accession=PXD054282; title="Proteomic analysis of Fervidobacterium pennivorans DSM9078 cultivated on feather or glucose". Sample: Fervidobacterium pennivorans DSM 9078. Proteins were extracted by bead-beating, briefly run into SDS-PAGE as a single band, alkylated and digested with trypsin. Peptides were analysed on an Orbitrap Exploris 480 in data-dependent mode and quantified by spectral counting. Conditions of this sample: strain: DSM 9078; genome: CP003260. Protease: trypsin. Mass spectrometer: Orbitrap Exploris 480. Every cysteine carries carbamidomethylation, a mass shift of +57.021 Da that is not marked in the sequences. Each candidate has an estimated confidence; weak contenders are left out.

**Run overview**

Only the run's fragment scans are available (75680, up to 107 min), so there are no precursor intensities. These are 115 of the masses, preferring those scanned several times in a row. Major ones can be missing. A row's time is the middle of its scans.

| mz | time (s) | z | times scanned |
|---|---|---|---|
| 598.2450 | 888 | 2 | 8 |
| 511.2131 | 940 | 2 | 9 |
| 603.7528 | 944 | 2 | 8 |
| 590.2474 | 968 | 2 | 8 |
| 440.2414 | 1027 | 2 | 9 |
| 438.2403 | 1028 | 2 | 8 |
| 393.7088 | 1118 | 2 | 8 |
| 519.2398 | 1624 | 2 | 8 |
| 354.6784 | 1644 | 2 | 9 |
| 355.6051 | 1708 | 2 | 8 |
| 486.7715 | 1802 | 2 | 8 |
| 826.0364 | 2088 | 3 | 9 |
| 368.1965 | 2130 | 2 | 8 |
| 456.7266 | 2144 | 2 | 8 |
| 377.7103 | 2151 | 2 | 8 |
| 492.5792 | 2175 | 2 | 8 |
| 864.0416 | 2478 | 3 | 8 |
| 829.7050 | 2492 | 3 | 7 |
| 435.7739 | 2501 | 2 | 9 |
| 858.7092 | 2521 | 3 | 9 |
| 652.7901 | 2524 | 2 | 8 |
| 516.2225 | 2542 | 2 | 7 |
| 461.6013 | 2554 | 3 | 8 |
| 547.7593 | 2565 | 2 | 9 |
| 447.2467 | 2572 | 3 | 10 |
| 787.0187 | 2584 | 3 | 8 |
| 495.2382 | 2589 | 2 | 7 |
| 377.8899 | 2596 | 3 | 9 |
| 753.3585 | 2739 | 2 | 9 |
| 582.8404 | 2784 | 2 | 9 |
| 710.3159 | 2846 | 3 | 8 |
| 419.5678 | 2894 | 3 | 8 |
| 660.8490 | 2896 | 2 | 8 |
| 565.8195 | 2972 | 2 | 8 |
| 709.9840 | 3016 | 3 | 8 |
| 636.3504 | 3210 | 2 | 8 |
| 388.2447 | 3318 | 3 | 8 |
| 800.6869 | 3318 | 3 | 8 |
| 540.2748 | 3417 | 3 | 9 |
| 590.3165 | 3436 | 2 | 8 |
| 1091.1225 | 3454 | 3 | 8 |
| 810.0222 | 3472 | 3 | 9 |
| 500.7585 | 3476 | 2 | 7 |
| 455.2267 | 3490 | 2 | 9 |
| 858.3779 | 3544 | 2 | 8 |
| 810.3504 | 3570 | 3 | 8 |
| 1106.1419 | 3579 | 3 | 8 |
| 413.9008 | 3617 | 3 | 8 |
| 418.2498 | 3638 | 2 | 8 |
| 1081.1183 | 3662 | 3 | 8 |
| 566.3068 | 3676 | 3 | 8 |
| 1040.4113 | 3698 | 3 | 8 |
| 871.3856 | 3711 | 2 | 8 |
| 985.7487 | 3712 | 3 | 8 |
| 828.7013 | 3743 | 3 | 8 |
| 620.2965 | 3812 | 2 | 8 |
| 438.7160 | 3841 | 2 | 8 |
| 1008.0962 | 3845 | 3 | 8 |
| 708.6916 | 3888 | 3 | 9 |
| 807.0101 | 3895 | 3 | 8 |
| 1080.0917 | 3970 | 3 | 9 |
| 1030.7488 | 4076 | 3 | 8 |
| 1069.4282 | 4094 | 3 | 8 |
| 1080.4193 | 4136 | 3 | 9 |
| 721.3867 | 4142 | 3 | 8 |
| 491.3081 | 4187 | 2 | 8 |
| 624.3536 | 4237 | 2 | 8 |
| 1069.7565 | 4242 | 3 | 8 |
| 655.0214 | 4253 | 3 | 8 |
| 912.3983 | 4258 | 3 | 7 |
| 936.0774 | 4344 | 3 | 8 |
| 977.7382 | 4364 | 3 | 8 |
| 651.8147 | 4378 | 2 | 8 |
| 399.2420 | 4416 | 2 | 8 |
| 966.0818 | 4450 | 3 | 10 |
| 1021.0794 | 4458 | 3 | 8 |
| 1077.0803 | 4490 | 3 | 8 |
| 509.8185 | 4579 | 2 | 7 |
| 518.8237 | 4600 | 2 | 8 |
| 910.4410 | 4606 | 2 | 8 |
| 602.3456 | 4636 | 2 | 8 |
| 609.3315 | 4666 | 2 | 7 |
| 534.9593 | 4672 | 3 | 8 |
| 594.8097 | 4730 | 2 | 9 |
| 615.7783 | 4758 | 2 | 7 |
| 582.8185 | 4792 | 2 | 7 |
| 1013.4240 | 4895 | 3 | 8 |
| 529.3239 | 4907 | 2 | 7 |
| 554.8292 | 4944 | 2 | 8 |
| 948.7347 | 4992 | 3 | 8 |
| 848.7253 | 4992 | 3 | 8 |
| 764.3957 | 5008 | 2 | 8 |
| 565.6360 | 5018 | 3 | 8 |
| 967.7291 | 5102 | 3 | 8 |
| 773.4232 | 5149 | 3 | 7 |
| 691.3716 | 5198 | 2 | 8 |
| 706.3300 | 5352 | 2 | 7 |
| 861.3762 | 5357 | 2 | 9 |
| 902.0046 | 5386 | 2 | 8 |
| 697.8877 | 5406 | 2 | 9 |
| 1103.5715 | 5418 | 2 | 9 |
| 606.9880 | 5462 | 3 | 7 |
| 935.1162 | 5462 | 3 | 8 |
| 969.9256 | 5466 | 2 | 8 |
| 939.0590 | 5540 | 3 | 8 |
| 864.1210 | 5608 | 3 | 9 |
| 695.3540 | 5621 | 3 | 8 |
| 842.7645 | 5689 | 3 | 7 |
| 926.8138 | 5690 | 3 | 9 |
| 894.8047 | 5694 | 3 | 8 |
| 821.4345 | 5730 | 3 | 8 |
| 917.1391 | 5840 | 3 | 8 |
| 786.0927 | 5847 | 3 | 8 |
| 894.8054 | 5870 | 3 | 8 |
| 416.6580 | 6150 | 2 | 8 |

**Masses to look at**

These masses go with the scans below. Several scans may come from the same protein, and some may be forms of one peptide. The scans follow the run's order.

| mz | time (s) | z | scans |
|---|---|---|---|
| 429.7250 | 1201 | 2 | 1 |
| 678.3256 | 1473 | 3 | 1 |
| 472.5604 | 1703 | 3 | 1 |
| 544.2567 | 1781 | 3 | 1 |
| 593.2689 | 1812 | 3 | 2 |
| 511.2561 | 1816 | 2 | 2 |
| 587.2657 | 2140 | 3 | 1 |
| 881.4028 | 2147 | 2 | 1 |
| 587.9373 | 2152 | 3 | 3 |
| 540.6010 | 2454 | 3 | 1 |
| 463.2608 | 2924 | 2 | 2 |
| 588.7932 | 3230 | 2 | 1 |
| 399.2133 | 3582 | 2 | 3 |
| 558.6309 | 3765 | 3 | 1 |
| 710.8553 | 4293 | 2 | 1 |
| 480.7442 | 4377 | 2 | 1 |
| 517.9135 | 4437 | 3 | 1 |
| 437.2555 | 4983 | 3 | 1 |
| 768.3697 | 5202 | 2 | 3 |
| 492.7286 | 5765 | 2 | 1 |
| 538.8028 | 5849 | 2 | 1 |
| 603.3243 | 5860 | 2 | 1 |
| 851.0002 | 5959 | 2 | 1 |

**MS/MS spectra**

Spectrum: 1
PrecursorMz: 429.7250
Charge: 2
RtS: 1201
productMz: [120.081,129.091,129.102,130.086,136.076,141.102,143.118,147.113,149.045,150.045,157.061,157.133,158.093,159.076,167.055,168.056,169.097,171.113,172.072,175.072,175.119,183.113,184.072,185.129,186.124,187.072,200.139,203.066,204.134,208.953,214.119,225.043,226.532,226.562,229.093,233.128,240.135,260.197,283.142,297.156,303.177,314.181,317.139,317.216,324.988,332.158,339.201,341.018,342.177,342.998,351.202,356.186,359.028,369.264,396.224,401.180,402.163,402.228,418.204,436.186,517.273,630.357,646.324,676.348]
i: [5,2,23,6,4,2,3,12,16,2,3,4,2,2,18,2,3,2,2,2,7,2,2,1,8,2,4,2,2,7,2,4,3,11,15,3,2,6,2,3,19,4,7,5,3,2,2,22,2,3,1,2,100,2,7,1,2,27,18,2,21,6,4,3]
Proposed peptides:
1) GGNLVDGAR, probability 99%
From: Acyl-CoA hydrolase (Ferpe_0538, H9UAY3)
Marked peaks:
* 158.093 = y1-NH3
* 175.119 = y1
* 229.093 = b3
* 303.177 = y3
* 314.181 = a4
* 342.177 = b4
* 401.180 = y4-NH3
* 418.204 = y4
* 517.273 = y5
* 630.357 = y6

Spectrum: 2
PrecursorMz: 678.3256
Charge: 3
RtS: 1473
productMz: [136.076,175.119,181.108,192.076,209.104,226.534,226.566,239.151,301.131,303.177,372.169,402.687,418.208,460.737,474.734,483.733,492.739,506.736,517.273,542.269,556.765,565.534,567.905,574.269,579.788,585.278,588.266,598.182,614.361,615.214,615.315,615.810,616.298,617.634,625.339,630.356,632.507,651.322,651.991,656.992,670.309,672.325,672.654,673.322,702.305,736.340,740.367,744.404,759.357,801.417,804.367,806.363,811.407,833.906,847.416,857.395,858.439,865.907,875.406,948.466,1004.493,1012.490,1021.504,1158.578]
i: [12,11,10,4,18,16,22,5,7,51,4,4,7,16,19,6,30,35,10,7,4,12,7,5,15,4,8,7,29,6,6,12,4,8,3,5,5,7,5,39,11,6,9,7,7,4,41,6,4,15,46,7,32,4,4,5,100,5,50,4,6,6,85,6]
Compared with scan 1, this peptide measures about 1174.52 Da heavier. The peaks in common include scan 1's y1, y3, y4, y5 and y6.
Proposed peptides:
1) VRM[+15.9949]SQADAHYGGNLVDGAR, probability 99%
From: Acyl-CoA hydrolase (Ferpe_0538, H9UAY3)
Marked peaks:
* 136.076 = Imm-Y
* 175.119 = y1
* 181.108 = internal-AH-CO
* 209.104 = internal-AH
* 239.151 = b2-NH3
* 301.131 = internal-HY
* 303.177 = y3
* 372.169 = internal-AHY
* 402.687 = b7^2+
* 418.208 = y4
* 506.736 = b9^2+
* 517.273 = y5
* 579.788 = y11^2+
* 588.266 = b10^2+
* 615.315 = y12^2+
* 625.339 = b6-CH4SO
* 630.356 = y6
* 656.992 = p-CH4SO^3+
* 672.325 = p-H2O^3+
* 672.654 = p-NH3^3+
* 702.305 = b13^2+
* 740.367 = b7-CH4SO
* 744.404 = y7
* 801.417 = y8
* 804.367 = b7
* 811.407 = b8-CH4SO
* 857.395 = b8-H2O
* 858.439 = y9
* 865.907 = b16^2+
* 875.406 = b8
* 948.466 = b9-CH4SO
* 1004.493 = y10-NH3
* 1021.504 = y10
* 1158.578 = y11

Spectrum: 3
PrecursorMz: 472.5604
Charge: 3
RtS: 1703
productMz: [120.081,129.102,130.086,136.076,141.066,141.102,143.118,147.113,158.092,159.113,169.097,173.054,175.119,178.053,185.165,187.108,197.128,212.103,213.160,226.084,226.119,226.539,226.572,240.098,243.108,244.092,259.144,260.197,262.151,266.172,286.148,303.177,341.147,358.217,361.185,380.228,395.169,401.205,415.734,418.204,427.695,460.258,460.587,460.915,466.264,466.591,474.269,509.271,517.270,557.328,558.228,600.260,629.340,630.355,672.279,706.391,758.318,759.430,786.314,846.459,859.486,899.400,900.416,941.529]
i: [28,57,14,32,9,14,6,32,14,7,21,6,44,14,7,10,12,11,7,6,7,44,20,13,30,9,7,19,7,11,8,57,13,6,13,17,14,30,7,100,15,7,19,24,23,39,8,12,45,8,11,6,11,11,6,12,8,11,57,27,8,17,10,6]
Compared with scan 1, this peptide measures about 557.22 Da heavier. Recurring here: that scan's y1, y3, y4, y5 and y6. Moved by the same mass: that scan's b3 to 786.314 (b8 here), b4 to 899.400 (b9 here).
Proposed peptides:
1) ADAHYGGNLVDGAR, probability 99%
From: Acyl-CoA hydrolase (Ferpe_0538, H9UAY3)
Marked peaks:
* 136.076 = Imm-Y
* 158.092 = y1-NH3
* 175.119 = y1
* 240.098 = b3-H2O
* 244.092 = internal-DGA
* 286.148 = y3-NH3
* 303.177 = y3
* 395.169 = b4
* 418.204 = y4
* 517.270 = y5
* 558.228 = b5
* 630.355 = y6
* 672.279 = b7
* 758.318 = a8
* 786.314 = b8
* 899.400 = b9

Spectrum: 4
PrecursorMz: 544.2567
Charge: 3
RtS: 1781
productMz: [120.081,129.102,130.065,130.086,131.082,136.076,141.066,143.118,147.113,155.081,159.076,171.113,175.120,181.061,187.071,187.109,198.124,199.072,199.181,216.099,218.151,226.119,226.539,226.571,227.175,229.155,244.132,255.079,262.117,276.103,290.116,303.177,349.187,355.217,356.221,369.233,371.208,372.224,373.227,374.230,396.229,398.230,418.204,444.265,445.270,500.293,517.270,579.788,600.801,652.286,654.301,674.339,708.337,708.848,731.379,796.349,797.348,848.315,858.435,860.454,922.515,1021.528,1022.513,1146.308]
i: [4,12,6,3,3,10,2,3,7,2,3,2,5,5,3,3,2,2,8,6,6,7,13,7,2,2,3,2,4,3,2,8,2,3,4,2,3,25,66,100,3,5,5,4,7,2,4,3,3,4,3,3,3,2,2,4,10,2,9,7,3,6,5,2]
Relative to scan 3, the neutral mass is about 215.09 Da heavier. Shared peaks include that scan's y1, y3, y4 and y5.
Proposed peptides:
1) SQADAHYGGNLVDGAR, probability 90%
From: Acyl-CoA hydrolase (Ferpe_0538, H9UAY3)
Marked peaks:
* 136.076 = Imm-Y
* 175.120 = y1
* 199.072 = b2-NH3
* 216.099 = b2
* 303.177 = y3
* 418.204 = y4
* 517.270 = y5
* 579.788 = y11^2+
* 708.337 = y14^2+
* 858.435 = y9

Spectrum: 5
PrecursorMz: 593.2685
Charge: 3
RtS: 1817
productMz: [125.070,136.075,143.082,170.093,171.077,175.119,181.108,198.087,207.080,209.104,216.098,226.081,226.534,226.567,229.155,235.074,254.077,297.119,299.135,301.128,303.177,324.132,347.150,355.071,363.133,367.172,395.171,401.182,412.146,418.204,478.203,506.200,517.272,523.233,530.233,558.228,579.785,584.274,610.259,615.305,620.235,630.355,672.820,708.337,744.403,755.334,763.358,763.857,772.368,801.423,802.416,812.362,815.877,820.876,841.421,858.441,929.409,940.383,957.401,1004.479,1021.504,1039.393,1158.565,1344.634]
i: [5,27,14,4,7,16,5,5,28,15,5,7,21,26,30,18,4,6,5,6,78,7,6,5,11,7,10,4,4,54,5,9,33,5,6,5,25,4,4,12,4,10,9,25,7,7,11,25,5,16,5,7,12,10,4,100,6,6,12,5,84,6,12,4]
Relative to scan 2, the neutral mass is about 255.17 Da lighter. The peaks in common include that scan's y6, y7, y8, y9, y10, y11, y11^2+ and y12^2+. Moved by the same mass: that scan's b8 to 620.235 (b6 here).
Proposed peptides:
1) M[+15.9949]SQADAHYGGNLVDGAR, probability 99%
From: Acyl-CoA hydrolase (Ferpe_0538, H9UAY3)
Marked peaks:
* 136.075 = Imm-Y
* 171.077 = b2-CH4SO
* 175.119 = y1
* 181.108 = internal-AH-CO
* 198.087 = internal-SQ-H2O
* 207.080 = a2
* 209.104 = internal-AH
* 216.098 = internal-SQ
* 235.074 = b2
* 299.135 = b3-CH4SO
* 301.128 = internal-HY
* 303.177 = y3
* 324.132 = internal-DAH
* 363.133 = b3
* 395.171 = internal-ADAH
* 401.182 = y4-NH3
* 418.204 = y4
* 517.272 = y5
* 579.785 = y11^2+
* 615.305 = y12^2+
* 620.235 = b6
* 630.355 = y6
* 672.820 = y13^2+
* 708.337 = y14^2+
* 744.403 = y7
* 763.358 = y15-H2O^2+
* 763.857 = y15-NH3^2+
* 772.368 = y15^2+
* 801.423 = y8
* 815.877 = y16^2+
* 841.421 = y9-NH3
* 858.441 = y9
* 1004.479 = y10-NH3
* 1021.504 = y10
* 1158.565 = y11
* 1344.634 = y13

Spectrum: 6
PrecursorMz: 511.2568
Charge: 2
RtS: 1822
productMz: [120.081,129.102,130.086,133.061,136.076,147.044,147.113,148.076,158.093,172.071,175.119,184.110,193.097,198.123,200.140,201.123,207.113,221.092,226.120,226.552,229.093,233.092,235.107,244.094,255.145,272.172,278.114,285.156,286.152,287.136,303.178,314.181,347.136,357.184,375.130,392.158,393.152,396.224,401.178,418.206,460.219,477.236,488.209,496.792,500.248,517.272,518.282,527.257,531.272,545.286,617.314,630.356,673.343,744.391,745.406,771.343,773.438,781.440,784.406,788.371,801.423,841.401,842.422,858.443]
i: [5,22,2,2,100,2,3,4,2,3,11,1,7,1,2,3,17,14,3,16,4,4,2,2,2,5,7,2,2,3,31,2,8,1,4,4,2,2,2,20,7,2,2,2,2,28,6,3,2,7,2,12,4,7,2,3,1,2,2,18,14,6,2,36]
Compared with scan 1, this peptide measures about 163.06 Da heavier. The peaks in common include that scan's y1, y3, y4, y5 and y6. Shifted by that mass: that scan's b3 to 392.158 (b4 here).
Proposed peptides:
1) YGGNLVDGAR, probability 99%
From: Acyl-CoA hydrolase (Ferpe_0538, H9UAY3)
Marked peaks:
* 136.076 = Imm-Y
* 158.093 = y1-NH3
* 172.071 = internal-GN
* 175.119 = y1
* 193.097 = a2
* 221.092 = b2
* 229.093 = internal-GGN
* 244.094 = internal-DGA
* 278.114 = b3
* 285.156 = internal-GNL
* 286.152 = y3-NH3
* 303.178 = y3
* 375.130 = b4-NH3
* 392.158 = b4
* 401.178 = y4-NH3
* 418.206 = y4
* 488.209 = b5-NH3
* 500.248 = y5-NH3
* 517.272 = y5
* 630.356 = y6
* 744.391 = y7
* 801.423 = y8
* 858.443 = y9

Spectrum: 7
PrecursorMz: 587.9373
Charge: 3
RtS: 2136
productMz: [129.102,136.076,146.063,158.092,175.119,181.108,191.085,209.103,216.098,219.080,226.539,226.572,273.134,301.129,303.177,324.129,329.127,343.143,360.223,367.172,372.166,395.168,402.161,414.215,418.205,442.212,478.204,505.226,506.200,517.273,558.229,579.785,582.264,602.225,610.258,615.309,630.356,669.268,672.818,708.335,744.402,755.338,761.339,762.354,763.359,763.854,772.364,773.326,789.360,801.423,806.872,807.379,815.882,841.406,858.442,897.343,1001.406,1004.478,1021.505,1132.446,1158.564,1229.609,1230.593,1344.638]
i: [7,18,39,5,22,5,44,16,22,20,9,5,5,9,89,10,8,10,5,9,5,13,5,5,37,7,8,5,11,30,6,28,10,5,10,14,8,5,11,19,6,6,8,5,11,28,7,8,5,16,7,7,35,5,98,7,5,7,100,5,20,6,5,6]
Relative to scan 5, this peptide measures about 15.99 Da lighter. The peaks in common include that scan's y11, y11^2+, y12^2+, y13, y13^2+, y14^2+, y15^2+ and y16^2+. Moved by the same mass: that scan's b2 to 219.080.
Proposed peptides:
1) MSQADAHYGGNLVDGAR, probability 99%
From: Acyl-CoA hydrolase (Ferpe_0538, H9UAY3)
Marked peaks:
* 136.076 = Imm-Y
* 158.092 = y1-NH3
* 175.119 = y1
* 181.108 = internal-AH-CO
* 191.085 = a2
* 209.103 = internal-AH
* 216.098 = internal-SQ
* 219.080 = b2
* 273.134 = internal-HY-CO
* 301.129 = internal-HY
* 303.177 = y3
* 324.129 = internal-DAH
* 329.127 = b3-H2O
* 372.166 = internal-AHY
* 395.168 = internal-ADAH
* 402.161 = internal-SQAD
* 418.205 = y4
* 517.273 = y5
* 579.785 = y11^2+
* 582.264 = p-NH3^3+
* 615.309 = y12^2+
* 630.356 = y6
* 672.818 = y13^2+
* 708.335 = y14^2+
* 744.402 = y7
* 763.359 = y15-H2O^2+
* 763.854 = y15-NH3^2+
* 772.364 = y15^2+
* 801.423 = y8
* 806.872 = y16-H2O^2+
* 807.379 = y16-H2O^2+ M+1
* 815.882 = y16^2+
* 858.442 = y9
* 1004.478 = y10-NH3
* 1021.505 = y10
* 1132.446 = b11
* 1158.564 = y11
* 1229.609 = y12
* 1344.638 = y13

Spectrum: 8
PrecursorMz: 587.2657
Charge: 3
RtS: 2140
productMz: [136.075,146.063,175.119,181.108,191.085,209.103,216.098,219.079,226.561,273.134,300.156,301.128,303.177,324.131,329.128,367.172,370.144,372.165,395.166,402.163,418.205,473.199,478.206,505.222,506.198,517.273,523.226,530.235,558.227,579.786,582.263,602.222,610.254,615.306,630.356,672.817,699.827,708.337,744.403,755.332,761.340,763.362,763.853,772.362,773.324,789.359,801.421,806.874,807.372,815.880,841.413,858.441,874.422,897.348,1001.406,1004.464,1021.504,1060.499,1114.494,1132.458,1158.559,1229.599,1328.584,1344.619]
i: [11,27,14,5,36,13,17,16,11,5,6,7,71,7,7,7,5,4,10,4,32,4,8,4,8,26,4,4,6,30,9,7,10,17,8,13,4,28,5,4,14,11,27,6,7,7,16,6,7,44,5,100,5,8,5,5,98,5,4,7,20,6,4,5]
Against scan 5, the neutral mass is about 18.01 Da lighter. Shared peaks include scan 5's y10, y11, y11^2+, y12^2+, y13, y13^2+, y14^2+ and y15^2+. Moved by the same mass, divided by the ion's charge: that scan's b6 to 602.222, y16^2+ to 806.874.
Proposed peptides:
1) M[+15.9949]S[-18.0106]QADAHYGGNLVDGAR, probability 90%
From: Acyl-CoA hydrolase (Ferpe_0538, H9UAY3)
Marked peaks:
* 136.075 = Imm-Y
* 175.119 = y1
* 181.108 = internal-AH-CO
* 209.103 = internal-AH
* 273.134 = internal-HY-CO
* 301.128 = internal-HY
* 303.177 = y3
* 324.131 = internal-DAH
* 370.144 = b7^2+
* 372.165 = internal-AHY
* 395.166 = internal-ADAH
* 418.205 = y4
* 517.273 = y5
* 579.786 = y11^2+
* 602.222 = b6
* 615.306 = y12^2+
* 630.356 = y6
* 672.817 = y13^2+
* 699.827 = y14-NH3^2+
* 708.337 = y14^2+
* 744.403 = y7
* 763.362 = y15-H2O^2+
* 763.853 = y15-NH3^2+
* 772.362 = y15^2+
* 801.421 = y8
* 806.874 = y16^2+
* 807.372 = y16^2+ M+1
* 841.413 = y9-NH3
* 858.441 = y9
* 1021.504 = y10
* 1158.559 = y11
* 1229.599 = y12
* 1344.619 = y13

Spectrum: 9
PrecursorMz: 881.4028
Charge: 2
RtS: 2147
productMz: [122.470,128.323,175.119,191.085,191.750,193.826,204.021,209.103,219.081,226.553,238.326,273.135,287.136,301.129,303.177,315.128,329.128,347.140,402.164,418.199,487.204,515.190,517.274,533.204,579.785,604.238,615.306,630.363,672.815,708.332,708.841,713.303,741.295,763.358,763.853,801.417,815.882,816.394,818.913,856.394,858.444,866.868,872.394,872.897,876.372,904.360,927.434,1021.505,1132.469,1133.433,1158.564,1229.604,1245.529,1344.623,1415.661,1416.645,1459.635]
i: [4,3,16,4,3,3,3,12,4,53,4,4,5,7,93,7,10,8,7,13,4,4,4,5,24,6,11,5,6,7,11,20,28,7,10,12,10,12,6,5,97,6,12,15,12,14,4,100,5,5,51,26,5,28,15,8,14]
The same neutral mass as scan 7, in a different charge state and at about the same time. Shared peaks include scan 7's y9, y10, y11, y11^2+, y12, y12^2+, y14^2+ and y16^2+.
Proposed peptides:
1) MSQADAHYGGNLVDGAR, probability 99%
From: Acyl-CoA hydrolase (Ferpe_0538, H9UAY3)
Marked peaks:
* 175.119 = y1
* 191.085 = a2
* 209.103 = internal-AH
* 219.081 = b2
* 273.135 = internal-HY-CO
* 287.136 = internal-SQA
* 301.129 = internal-HY
* 303.177 = y3
* 315.128 = internal-QAD
* 329.128 = b3-H2O
* 347.140 = b3
* 402.164 = internal-SQAD
* 418.199 = y4
* 515.190 = b5-H2O
* 517.274 = y5
* 533.204 = b5
* 579.785 = y11^2+
* 604.238 = b6
* 615.306 = y12^2+
* 630.363 = y6
* 672.815 = b13^2+
* 708.332 = y14^2+
* 713.303 = a7
* 741.295 = b7
* 763.358 = y15-H2O^2+
* 763.853 = y15-NH3^2+
* 801.417 = y8
* 815.882 = y16^2+
* 858.444 = y9
* 872.394 = p-H2O^2+
* 872.897 = p-NH3^2+
* 876.372 = a8
* 904.360 = b8
* 1021.505 = y10
* 1132.469 = b11
* 1158.564 = y11
* 1229.604 = y12
* 1245.529 = b12
* 1344.623 = b13
* 1415.661 = y14
* 1459.635 = b14

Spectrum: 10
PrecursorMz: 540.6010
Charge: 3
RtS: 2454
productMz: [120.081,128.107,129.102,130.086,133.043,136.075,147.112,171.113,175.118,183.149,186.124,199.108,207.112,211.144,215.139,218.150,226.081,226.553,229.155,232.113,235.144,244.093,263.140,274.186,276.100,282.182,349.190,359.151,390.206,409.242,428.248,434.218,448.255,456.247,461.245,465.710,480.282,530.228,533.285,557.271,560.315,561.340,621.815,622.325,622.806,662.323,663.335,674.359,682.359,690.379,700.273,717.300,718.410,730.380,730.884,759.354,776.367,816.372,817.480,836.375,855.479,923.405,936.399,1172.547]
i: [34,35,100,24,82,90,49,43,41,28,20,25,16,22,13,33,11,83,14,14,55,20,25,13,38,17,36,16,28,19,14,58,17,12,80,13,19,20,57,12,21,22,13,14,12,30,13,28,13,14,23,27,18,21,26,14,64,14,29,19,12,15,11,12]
Proposed peptides:
1) CPSRTDVNELVMAK, probability 99%
From: Maltose-binding periplasmic protein (Ferpe_0984, H9UC51)
Marked peaks:
* 129.102 = y1-H2O
* 130.086 = y1-NH3
* 133.043 = a1
* 147.112 = y1
* 218.150 = y2
* 349.190 = y3
* 359.151 = b6^2+
* 448.255 = y4
* 456.247 = internal-VNEL
* 465.710 = b8^2+
* 530.228 = b9^2+
* 561.340 = y5
* 690.379 = y6
* 700.273 = b6-NH3
* 717.300 = b6
* 730.380 = y13^2+
* 730.884 = y13^2+ M+1
* 816.372 = b7
* 1172.547 = b10

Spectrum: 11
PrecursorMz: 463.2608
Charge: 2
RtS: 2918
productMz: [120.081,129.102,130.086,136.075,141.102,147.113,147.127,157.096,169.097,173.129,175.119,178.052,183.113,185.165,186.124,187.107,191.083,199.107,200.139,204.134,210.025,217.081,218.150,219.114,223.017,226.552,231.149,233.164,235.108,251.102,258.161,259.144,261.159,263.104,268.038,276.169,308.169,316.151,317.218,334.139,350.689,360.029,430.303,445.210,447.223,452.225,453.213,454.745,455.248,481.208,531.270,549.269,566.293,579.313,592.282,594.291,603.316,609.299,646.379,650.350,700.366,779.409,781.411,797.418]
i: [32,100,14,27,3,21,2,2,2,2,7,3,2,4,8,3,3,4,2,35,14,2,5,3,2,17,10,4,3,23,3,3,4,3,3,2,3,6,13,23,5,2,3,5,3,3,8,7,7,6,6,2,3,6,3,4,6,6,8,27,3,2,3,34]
Proposed peptides:
1) KFADFLGK, probability 99%
From: Maltose-binding periplasmic protein (Ferpe_0984, H9UC51)
Marked peaks:
* 120.081 = Imm-F
* 129.102 = y1-H2O
* 130.086 = y1-NH3
* 147.113 = y1
* 186.124 = y2-H2O
* 187.107 = y2-NH3
* 204.134 = y2
* 258.161 = b2-H2O
* 259.144 = b2-NH3
* 276.169 = b2
* 317.218 = y3
* 334.139 = internal-FAD
* 445.210 = b4-NH3
* 447.223 = internal-ADFL
* 454.745 = p-NH3^2+
* 455.248 = p-NH3^2+ M+1
* 481.208 = internal-FADF
* 579.313 = y5
* 592.282 = b5-NH3
* 609.299 = b5
* 650.350 = y6
* 779.409 = b7
* 797.418 = y7

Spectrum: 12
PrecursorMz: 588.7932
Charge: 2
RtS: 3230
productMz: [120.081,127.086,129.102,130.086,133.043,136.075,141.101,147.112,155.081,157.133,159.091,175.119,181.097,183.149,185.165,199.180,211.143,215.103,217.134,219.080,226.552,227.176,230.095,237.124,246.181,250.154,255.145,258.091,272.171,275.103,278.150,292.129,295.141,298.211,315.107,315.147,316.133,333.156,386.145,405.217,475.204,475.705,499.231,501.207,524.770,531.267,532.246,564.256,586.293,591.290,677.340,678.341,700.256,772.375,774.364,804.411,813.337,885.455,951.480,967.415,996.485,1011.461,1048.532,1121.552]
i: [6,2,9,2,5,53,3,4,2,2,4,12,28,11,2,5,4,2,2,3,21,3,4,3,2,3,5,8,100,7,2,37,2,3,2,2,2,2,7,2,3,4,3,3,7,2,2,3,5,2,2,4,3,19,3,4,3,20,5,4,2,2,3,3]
Proposed peptides:
1) YQIWQADPR, probability 98%
From: Maltose-binding periplasmic protein (Ferpe_0984, H9UC51)
Marked peaks:
* 136.075 = Imm-Y
* 159.091 = Imm-W
* 175.119 = y1
* 255.145 = y2-NH3
* 272.171 = y2
* 275.103 = b2-NH3
* 292.129 = b2
* 315.147 = internal-WQ
* 405.217 = b3
* 501.207 = internal-WQAD
* 586.293 = y5
* 591.290 = b4
* 772.375 = y6
* 885.455 = y7
* 996.485 = y8-NH3

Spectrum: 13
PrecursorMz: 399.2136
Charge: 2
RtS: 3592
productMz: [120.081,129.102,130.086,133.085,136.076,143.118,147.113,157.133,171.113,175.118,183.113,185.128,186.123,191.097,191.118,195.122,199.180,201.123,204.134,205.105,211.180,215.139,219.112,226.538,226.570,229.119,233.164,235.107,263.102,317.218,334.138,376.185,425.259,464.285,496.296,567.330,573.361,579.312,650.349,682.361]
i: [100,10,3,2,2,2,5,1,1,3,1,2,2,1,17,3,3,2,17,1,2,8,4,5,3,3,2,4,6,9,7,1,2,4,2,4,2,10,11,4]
Compared with scan 11, this peptide measures about 128.09 Da lighter. Recurring here: scan 11's y1, y2, y3, y5 and y6.
Proposed peptides:
1) FADFLGK, probability 99%
From: Maltose-binding periplasmic protein (Ferpe_0984, H9UC51)
Marked peaks:
* 120.081 = Imm-F
* 129.102 = y1-H2O
* 130.086 = y1-NH3
* 143.118 = internal-LG-CO
* 147.113 = y1
* 171.113 = internal-LG
* 186.123 = y2-H2O
* 191.118 = a2
* 204.134 = y2
* 219.112 = b2
* 235.107 = internal-DF-CO
* 263.102 = internal-DF
* 317.218 = y3
* 334.138 = b3
* 376.185 = internal-DFL
* 464.285 = y4
* 579.312 = y5
* 650.349 = y6

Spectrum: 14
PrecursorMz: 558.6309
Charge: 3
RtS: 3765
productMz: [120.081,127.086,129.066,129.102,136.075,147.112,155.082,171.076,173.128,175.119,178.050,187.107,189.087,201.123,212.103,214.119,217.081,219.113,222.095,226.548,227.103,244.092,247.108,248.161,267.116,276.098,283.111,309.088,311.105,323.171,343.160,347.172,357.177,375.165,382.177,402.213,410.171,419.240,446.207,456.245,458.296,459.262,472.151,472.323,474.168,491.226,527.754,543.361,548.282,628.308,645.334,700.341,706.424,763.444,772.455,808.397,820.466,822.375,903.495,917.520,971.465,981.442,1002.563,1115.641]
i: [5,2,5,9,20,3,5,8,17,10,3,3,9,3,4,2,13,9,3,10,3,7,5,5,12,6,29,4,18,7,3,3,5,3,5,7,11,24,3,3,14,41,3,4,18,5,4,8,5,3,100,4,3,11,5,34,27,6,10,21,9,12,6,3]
Proposed peptides:
1) TDVNELVMAKDPLTK, probability 90%
From: Maltose-binding periplasmic protein (Ferpe_0984, H9UC51)
Marked peaks:
* 129.102 = y1-H2O
* 147.112 = y1
* 189.087 = a2
* 217.081 = b2
* 248.161 = y2
* 458.296 = y4
* 772.455 = y7
* 903.495 = y8
* 1002.563 = y9
* 1115.641 = y10

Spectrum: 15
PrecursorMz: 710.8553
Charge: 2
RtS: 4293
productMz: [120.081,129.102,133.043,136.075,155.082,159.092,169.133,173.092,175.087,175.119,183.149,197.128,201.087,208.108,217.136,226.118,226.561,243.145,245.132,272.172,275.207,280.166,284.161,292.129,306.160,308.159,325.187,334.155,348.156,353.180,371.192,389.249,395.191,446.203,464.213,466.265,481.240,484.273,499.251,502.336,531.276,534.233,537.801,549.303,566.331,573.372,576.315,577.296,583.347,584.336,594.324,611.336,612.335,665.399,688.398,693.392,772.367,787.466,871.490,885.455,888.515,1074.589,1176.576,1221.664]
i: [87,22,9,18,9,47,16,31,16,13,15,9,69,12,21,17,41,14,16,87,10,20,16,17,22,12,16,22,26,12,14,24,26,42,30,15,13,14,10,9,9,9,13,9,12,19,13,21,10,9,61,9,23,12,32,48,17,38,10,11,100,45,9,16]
Compared with scan 12, this peptide measures about 244.12 Da heavier. Recurring here: scan 12's y1, y2, y6 and y7.
Proposed peptides:
1) IMYQIWQADPR, probability 60%
From: Maltose-binding periplasmic protein (Ferpe_0984, H9UC51), if the peptide is right
Marked peaks:
* 136.075 = Imm-Y
* 159.092 = Imm-W
* 175.119 = y1
* 217.136 = a2
* 245.132 = b2
* 272.172 = y2
* 772.367 = y6
* 885.455 = y7
* 1176.576 = y9

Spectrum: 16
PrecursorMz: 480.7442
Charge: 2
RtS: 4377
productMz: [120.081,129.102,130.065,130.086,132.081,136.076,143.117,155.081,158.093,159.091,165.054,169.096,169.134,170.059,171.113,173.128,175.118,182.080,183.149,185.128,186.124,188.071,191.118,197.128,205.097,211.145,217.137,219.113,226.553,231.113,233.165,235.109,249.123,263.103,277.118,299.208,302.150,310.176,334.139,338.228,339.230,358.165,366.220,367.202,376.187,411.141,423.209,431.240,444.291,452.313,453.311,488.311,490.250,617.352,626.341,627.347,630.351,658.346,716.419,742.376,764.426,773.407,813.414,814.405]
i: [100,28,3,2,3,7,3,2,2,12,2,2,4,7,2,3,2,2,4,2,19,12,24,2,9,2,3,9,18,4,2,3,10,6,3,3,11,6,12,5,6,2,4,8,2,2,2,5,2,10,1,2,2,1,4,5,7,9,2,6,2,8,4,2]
Compared with scan 13, this peptide measures about 163.06 Da heavier. The peaks in common include that scan's b2 and b3. Moved by the same mass: scan 13's y1 to 310.176 (y2 here), y2 to 367.202 (y3 here), y4 to 627.347 (y5 here), y5 to 742.376 (y6 here), y6 to 813.414 (y7 here).
Proposed peptides:
1) FADFLGKY, probability 80%
From: Maltose-binding periplasmic protein (Ferpe_0984, H9UC51), if the peptide is right
Marked peaks:
* 120.081 = Imm-F
* 136.076 = Imm-Y
* 143.117 = internal-LG-CO
* 171.113 = internal-LG
* 182.080 = y1
* 186.124 = internal-GK
* 191.118 = a2
* 219.113 = b2
* 235.109 = internal-DF-CO
* 263.103 = internal-DF
* 299.208 = internal-LGK
* 310.176 = y2
* 334.139 = b3
* 367.202 = y3
* 376.187 = internal-DFL
* 627.347 = y5
* 742.376 = y6
* 813.414 = y7

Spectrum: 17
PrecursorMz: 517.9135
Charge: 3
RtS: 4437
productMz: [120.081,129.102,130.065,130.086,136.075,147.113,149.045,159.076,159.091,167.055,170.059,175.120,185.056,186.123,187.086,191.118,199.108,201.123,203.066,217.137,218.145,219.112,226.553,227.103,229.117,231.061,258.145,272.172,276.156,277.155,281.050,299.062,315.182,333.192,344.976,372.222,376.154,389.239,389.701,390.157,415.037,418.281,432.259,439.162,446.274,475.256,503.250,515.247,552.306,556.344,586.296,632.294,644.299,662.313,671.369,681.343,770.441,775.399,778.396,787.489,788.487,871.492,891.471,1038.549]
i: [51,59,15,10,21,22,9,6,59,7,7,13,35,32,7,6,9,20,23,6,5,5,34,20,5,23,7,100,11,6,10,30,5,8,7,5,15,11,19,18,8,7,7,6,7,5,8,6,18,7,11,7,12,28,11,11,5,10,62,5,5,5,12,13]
Against scan 12, this peptide measures about 375.15 Da heavier. The peaks in common include that scan's y1, y2 and y5.
Proposed peptides:
1) DIM[+15.9949]YQIWQADPR, probability 90%
From: Maltose-binding periplasmic protein (Ferpe_0984, H9UC51)
Marked peaks:
* 136.075 = Imm-Y
* 159.091 = Imm-W
* 175.120 = y1
* 201.123 = a2
* 229.117 = b2
* 272.172 = y2
* 376.154 = b3
* 439.162 = internal-M[+15.9949]YQ
* 586.296 = y5
* 662.313 = y10^2+
Likely interfering peptide: DDVGKFLPEYLEK (3+), giving y1 147.113, b2 231.061, y2 276.156, y3 389.239, b5 515.247, y4 552.306, y5 681.343, b7 775.399, y6 778.396, y8 1038.549

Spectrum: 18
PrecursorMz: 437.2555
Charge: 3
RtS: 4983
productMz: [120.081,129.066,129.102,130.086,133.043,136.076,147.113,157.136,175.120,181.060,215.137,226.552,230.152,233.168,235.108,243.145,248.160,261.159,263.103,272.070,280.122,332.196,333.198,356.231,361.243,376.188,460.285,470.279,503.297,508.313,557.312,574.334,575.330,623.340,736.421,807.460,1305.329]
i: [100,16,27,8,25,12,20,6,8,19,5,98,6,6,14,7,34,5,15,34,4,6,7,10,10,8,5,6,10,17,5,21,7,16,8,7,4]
Proposed peptides:
1) NKLFALDFLTK, probability 99%
From: Maltose-binding periplasmic protein (Ferpe_0984, H9UC51)
Marked peaks:
* 120.081 = Imm-F
* 129.102 = y1-H2O
* 130.086 = y1-NH3
* 147.113 = y1
* 215.137 = internal-LT
* 230.152 = y2-H2O
* 235.108 = internal-DF-CO
* 243.145 = b2
* 248.160 = y2
* 261.159 = internal-LF
* 263.103 = internal-DF
* 332.196 = internal-LFA
* 356.231 = b3
* 361.243 = y3
* 376.188 = internal-LDF
* 503.297 = b4
* 508.313 = y4
* 557.312 = b5-NH3
* 574.334 = b5
* 623.340 = y5
* 736.421 = y6
* 807.460 = y7

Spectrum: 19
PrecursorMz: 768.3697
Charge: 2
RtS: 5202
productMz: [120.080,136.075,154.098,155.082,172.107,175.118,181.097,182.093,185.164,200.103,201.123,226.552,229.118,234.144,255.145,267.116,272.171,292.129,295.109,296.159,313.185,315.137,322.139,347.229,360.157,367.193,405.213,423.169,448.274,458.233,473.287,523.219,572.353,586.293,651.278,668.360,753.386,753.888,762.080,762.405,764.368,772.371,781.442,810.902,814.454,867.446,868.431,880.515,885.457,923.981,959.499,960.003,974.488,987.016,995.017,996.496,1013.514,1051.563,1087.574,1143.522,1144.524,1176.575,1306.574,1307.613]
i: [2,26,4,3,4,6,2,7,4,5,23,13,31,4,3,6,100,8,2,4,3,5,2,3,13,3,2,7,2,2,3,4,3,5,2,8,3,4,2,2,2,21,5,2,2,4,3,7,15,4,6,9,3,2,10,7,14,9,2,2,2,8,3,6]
Relative to scan 17, this peptide measures about 15.99 Da lighter. Shared peaks include scan 17's b2, y1, y2 and y5. Moved by the same mass: scan 17's b3 to 360.157.
Proposed peptides:
1) DIMYQIWQADPR, probability 99%
From: Maltose-binding periplasmic protein (Ferpe_0984, H9UC51)
Marked peaks:
* 136.075 = Imm-Y
* 172.107 = internal-QA-CO
* 175.118 = y1
* 200.103 = internal-QA
* 201.123 = a2
* 229.118 = b2
* 255.145 = y2-NH3
* 267.116 = internal-MY-CO
* 272.171 = y2
* 292.129 = internal-YQ
* 295.109 = internal-MY
* 360.157 = b3
* 405.213 = internal-YQI
* 423.169 = internal-MYQ
* 458.233 = y4
* 523.219 = b4
* 586.293 = y5
* 651.278 = b5
* 764.368 = b6
* 772.371 = y6
* 867.446 = y7-H2O
* 868.431 = y7-NH3
* 885.457 = y7
* 996.496 = y8-NH3
* 1013.514 = y8
* 1176.575 = y9
* 1307.613 = y10

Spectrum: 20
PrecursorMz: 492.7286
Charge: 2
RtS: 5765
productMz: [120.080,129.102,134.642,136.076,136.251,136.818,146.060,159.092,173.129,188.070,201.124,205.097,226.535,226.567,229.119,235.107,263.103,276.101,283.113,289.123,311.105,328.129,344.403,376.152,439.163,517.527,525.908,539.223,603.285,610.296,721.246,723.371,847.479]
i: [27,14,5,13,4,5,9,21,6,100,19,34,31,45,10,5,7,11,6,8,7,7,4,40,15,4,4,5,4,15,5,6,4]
Proposed peptides:
1) DIM[+15.9949]YQIW, probability 95%
From: Maltose-binding periplasmic protein (Ferpe_0984, H9UC51)
Marked peaks:
* 136.076 = Imm-Y
* 159.092 = Imm-W
* 201.124 = a2
* 205.097 = y1
* 229.119 = b2
* 376.152 = b3
* 439.163 = internal-M[+15.9949]YQ
* 539.223 = b4

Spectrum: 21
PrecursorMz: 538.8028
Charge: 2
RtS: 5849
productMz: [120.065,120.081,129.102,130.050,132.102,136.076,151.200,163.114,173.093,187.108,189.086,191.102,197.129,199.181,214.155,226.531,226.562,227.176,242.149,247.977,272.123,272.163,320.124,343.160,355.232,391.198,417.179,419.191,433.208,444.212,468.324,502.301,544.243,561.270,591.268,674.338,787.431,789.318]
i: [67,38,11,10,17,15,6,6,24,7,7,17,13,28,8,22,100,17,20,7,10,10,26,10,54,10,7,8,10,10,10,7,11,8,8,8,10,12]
Proposed peptides:
1) ILQLFGDVAT, probability 99%
From: Acyl-CoA hydrolase (Ferpe_0538, H9UAY3)
Marked peaks:
* 120.065 = y1
* 120.081 = Imm-F
* 173.093 = y2-H2O
* 191.102 = y2
* 199.181 = a2
* 214.155 = internal-LQ-CO
* 227.176 = b2
* 242.149 = internal-LQ
* 272.123 = internal-GDV
* 272.163 = y3-H2O
* 320.124 = internal-FGD
* 343.160 = internal-GDVA
* 355.232 = b3
* 419.191 = internal-FGDV
* 433.208 = internal-LFGD
* 444.212 = y5-H2O
* 468.324 = b4
* 502.301 = internal-LQLF
* 591.268 = y6-H2O
* 787.431 = b7

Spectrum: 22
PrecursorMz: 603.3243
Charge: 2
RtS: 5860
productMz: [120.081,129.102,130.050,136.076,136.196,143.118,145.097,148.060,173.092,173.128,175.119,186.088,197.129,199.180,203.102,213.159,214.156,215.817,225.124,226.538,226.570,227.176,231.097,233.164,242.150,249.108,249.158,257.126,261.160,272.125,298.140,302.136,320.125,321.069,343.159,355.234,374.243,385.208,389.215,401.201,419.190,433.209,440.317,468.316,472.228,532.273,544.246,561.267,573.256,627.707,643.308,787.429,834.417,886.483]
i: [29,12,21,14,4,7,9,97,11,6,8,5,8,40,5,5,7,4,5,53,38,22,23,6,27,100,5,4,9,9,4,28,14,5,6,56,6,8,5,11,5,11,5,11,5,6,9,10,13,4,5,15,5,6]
Relative to scan 21, this peptide measures about 129.04 Da heavier. Recurring here: that scan's b2, b3, b4 and b7. Moved by the same mass: scan 21's y1 to 249.108 (y2 here).
Proposed peptides:
1) ILQLFGDVATE, probability 99%
From: Acyl-CoA hydrolase (Ferpe_0538, H9UAY3)
Marked peaks:
* 120.081 = Imm-F
* 130.050 = y1-H2O
* 145.097 = internal-AT-CO
* 148.060 = y1
* 173.092 = internal-AT
* 199.180 = a2
* 214.156 = internal-LQ-CO
* 227.176 = b2
* 231.097 = y2-H2O
* 233.164 = internal-LF-CO
* 242.150 = internal-LQ
* 249.108 = y2
* 261.160 = internal-LF
* 272.125 = internal-GDV
* 302.136 = y3-H2O
* 320.125 = internal-FGD
* 343.159 = internal-GDVA
* 355.234 = b3
* 389.215 = internal-QLF
* 401.201 = y4-H2O
* 419.190 = internal-FGDV
* 433.209 = internal-LFGD
* 468.316 = b4
* 573.256 = y6-H2O
* 787.429 = b7

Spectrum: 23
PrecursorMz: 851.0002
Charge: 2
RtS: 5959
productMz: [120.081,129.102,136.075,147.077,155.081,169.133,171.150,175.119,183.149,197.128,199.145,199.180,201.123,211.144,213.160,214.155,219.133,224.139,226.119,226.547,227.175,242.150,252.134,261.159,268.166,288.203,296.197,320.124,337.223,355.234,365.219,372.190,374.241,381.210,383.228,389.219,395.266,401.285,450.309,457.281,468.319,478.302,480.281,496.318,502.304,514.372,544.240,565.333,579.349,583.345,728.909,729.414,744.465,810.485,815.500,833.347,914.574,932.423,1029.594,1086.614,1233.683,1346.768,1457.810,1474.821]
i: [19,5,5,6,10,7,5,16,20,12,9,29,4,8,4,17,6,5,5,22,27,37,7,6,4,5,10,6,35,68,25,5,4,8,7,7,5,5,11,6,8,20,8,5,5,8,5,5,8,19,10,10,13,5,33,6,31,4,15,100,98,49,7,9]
Relative to scan 22, the neutral mass is about 495.35 Da heavier. Recurring here: scan 22's b2, b3 and b4. Shifted by that mass: that scan's y2 to 744.465 (y6 here).
Proposed peptides:
1) ILQLFGDVATELLIR, probability 99%
From: Acyl-CoA hydrolase (Ferpe_0538, H9UAY3)
Marked peaks:
* 120.081 = Imm-F
* 175.119 = y1
* 199.180 = a2
* 214.155 = internal-LQ-CO
* 227.175 = b2
* 242.150 = internal-LQ
* 261.159 = internal-LF
* 288.203 = y2
* 320.124 = internal-FGD
* 337.223 = b3-H2O
* 355.234 = b3
* 389.219 = internal-QLF
* 401.285 = y3
* 450.309 = b4-H2O
* 468.319 = b4
* 502.304 = internal-LQLF
* 514.372 = y4
* 728.909 = y13-H2O^2+
* 729.414 = y13-H2O^2+ M+1
* 744.465 = y6
* 815.500 = y7
* 914.574 = y8
* 1029.594 = y9
* 1086.614 = y10
* 1233.683 = y11
* 1346.768 = y12
* 1457.810 = y13-NH3
* 1474.821 = y13

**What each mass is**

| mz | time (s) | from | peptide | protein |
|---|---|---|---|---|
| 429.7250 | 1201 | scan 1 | GGNLVDGAR | Acyl-CoA hydrolase (H9UAY3) |
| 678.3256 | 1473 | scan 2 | VRM[+15.9949]SQADAHYGGNLVDGAR | Acyl-CoA hydrolase (H9UAY3) |
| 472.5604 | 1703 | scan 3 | ADAHYGGNLVDGAR | Acyl-CoA hydrolase (H9UAY3) |
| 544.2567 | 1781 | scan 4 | SQADAHYGGNLVDGAR | Acyl-CoA hydrolase (H9UAY3) |
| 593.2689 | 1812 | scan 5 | M[+15.9949]SQADAHYGGNLVDGAR | Acyl-CoA hydrolase (H9UAY3) |
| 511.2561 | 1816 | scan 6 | YGGNLVDGAR | Acyl-CoA hydrolase (H9UAY3) |
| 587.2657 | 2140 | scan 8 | M[+15.9949]S[-18.0106]QADAHYGGNLVDGAR | Acyl-CoA hydrolase (H9UAY3) |
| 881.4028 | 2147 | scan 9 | MSQADAHYGGNLVDGAR | Acyl-CoA hydrolase (H9UAY3) |
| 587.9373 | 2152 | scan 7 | MSQADAHYGGNLVDGAR | Acyl-CoA hydrolase (H9UAY3) |
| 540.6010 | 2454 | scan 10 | CPSRTDVNELVMAK | Maltose-binding periplasmic protein (H9UC51) |
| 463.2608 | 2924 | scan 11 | KFADFLGK | Maltose-binding periplasmic protein (H9UC51) |
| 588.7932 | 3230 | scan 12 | YQIWQADPR | Maltose-binding periplasmic protein (H9UC51) |
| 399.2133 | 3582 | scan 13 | FADFLGK | Maltose-binding periplasmic protein (H9UC51) |
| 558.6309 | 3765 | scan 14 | TDVNELVMAKDPLTK | Maltose-binding periplasmic protein (H9UC51) |
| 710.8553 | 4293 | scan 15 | IMYQIWQADPR (uncertain) | Maltose-binding periplasmic protein (H9UC51), if the peptide is right |
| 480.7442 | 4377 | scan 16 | FADFLGKY (uncertain) | Maltose-binding periplasmic protein (H9UC51), if the peptide is right |
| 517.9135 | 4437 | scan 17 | DIM[+15.9949]YQIWQADPR | Maltose-binding periplasmic protein (H9UC51) |
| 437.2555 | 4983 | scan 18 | NKLFALDFLTK | Maltose-binding periplasmic protein (H9UC51) |
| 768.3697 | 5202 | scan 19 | DIMYQIWQADPR | Maltose-binding periplasmic protein (H9UC51) |
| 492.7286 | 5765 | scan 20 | DIM[+15.9949]YQIW | Maltose-binding periplasmic protein (H9UC51) |
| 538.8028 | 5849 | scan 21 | ILQLFGDVAT | Acyl-CoA hydrolase (H9UAY3) |
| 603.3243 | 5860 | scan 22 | ILQLFGDVATE | Acyl-CoA hydrolase (H9UAY3) |
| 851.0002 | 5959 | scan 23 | ILQLFGDVATELLIR | Acyl-CoA hydrolase (H9UAY3) |

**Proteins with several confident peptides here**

- Scans 1, 2, 3, 4, 5, 6, 7, 8, 9, 21, 22 and 23: 9 peptides of Acyl-CoA hydrolase (Ferpe_0538, H9UAY3). These scans cover residues 16-49 of its 139 residues.
- Scans 10, 11, 12, 13, 14, 17, 18, 19 and 20: 8 peptides of Maltose-binding periplasmic protein (Ferpe_0984, H9UC51). These scans cover residues 293-303 and 309-347 of its 395 residues. Scans 15 and 16 may belong here too.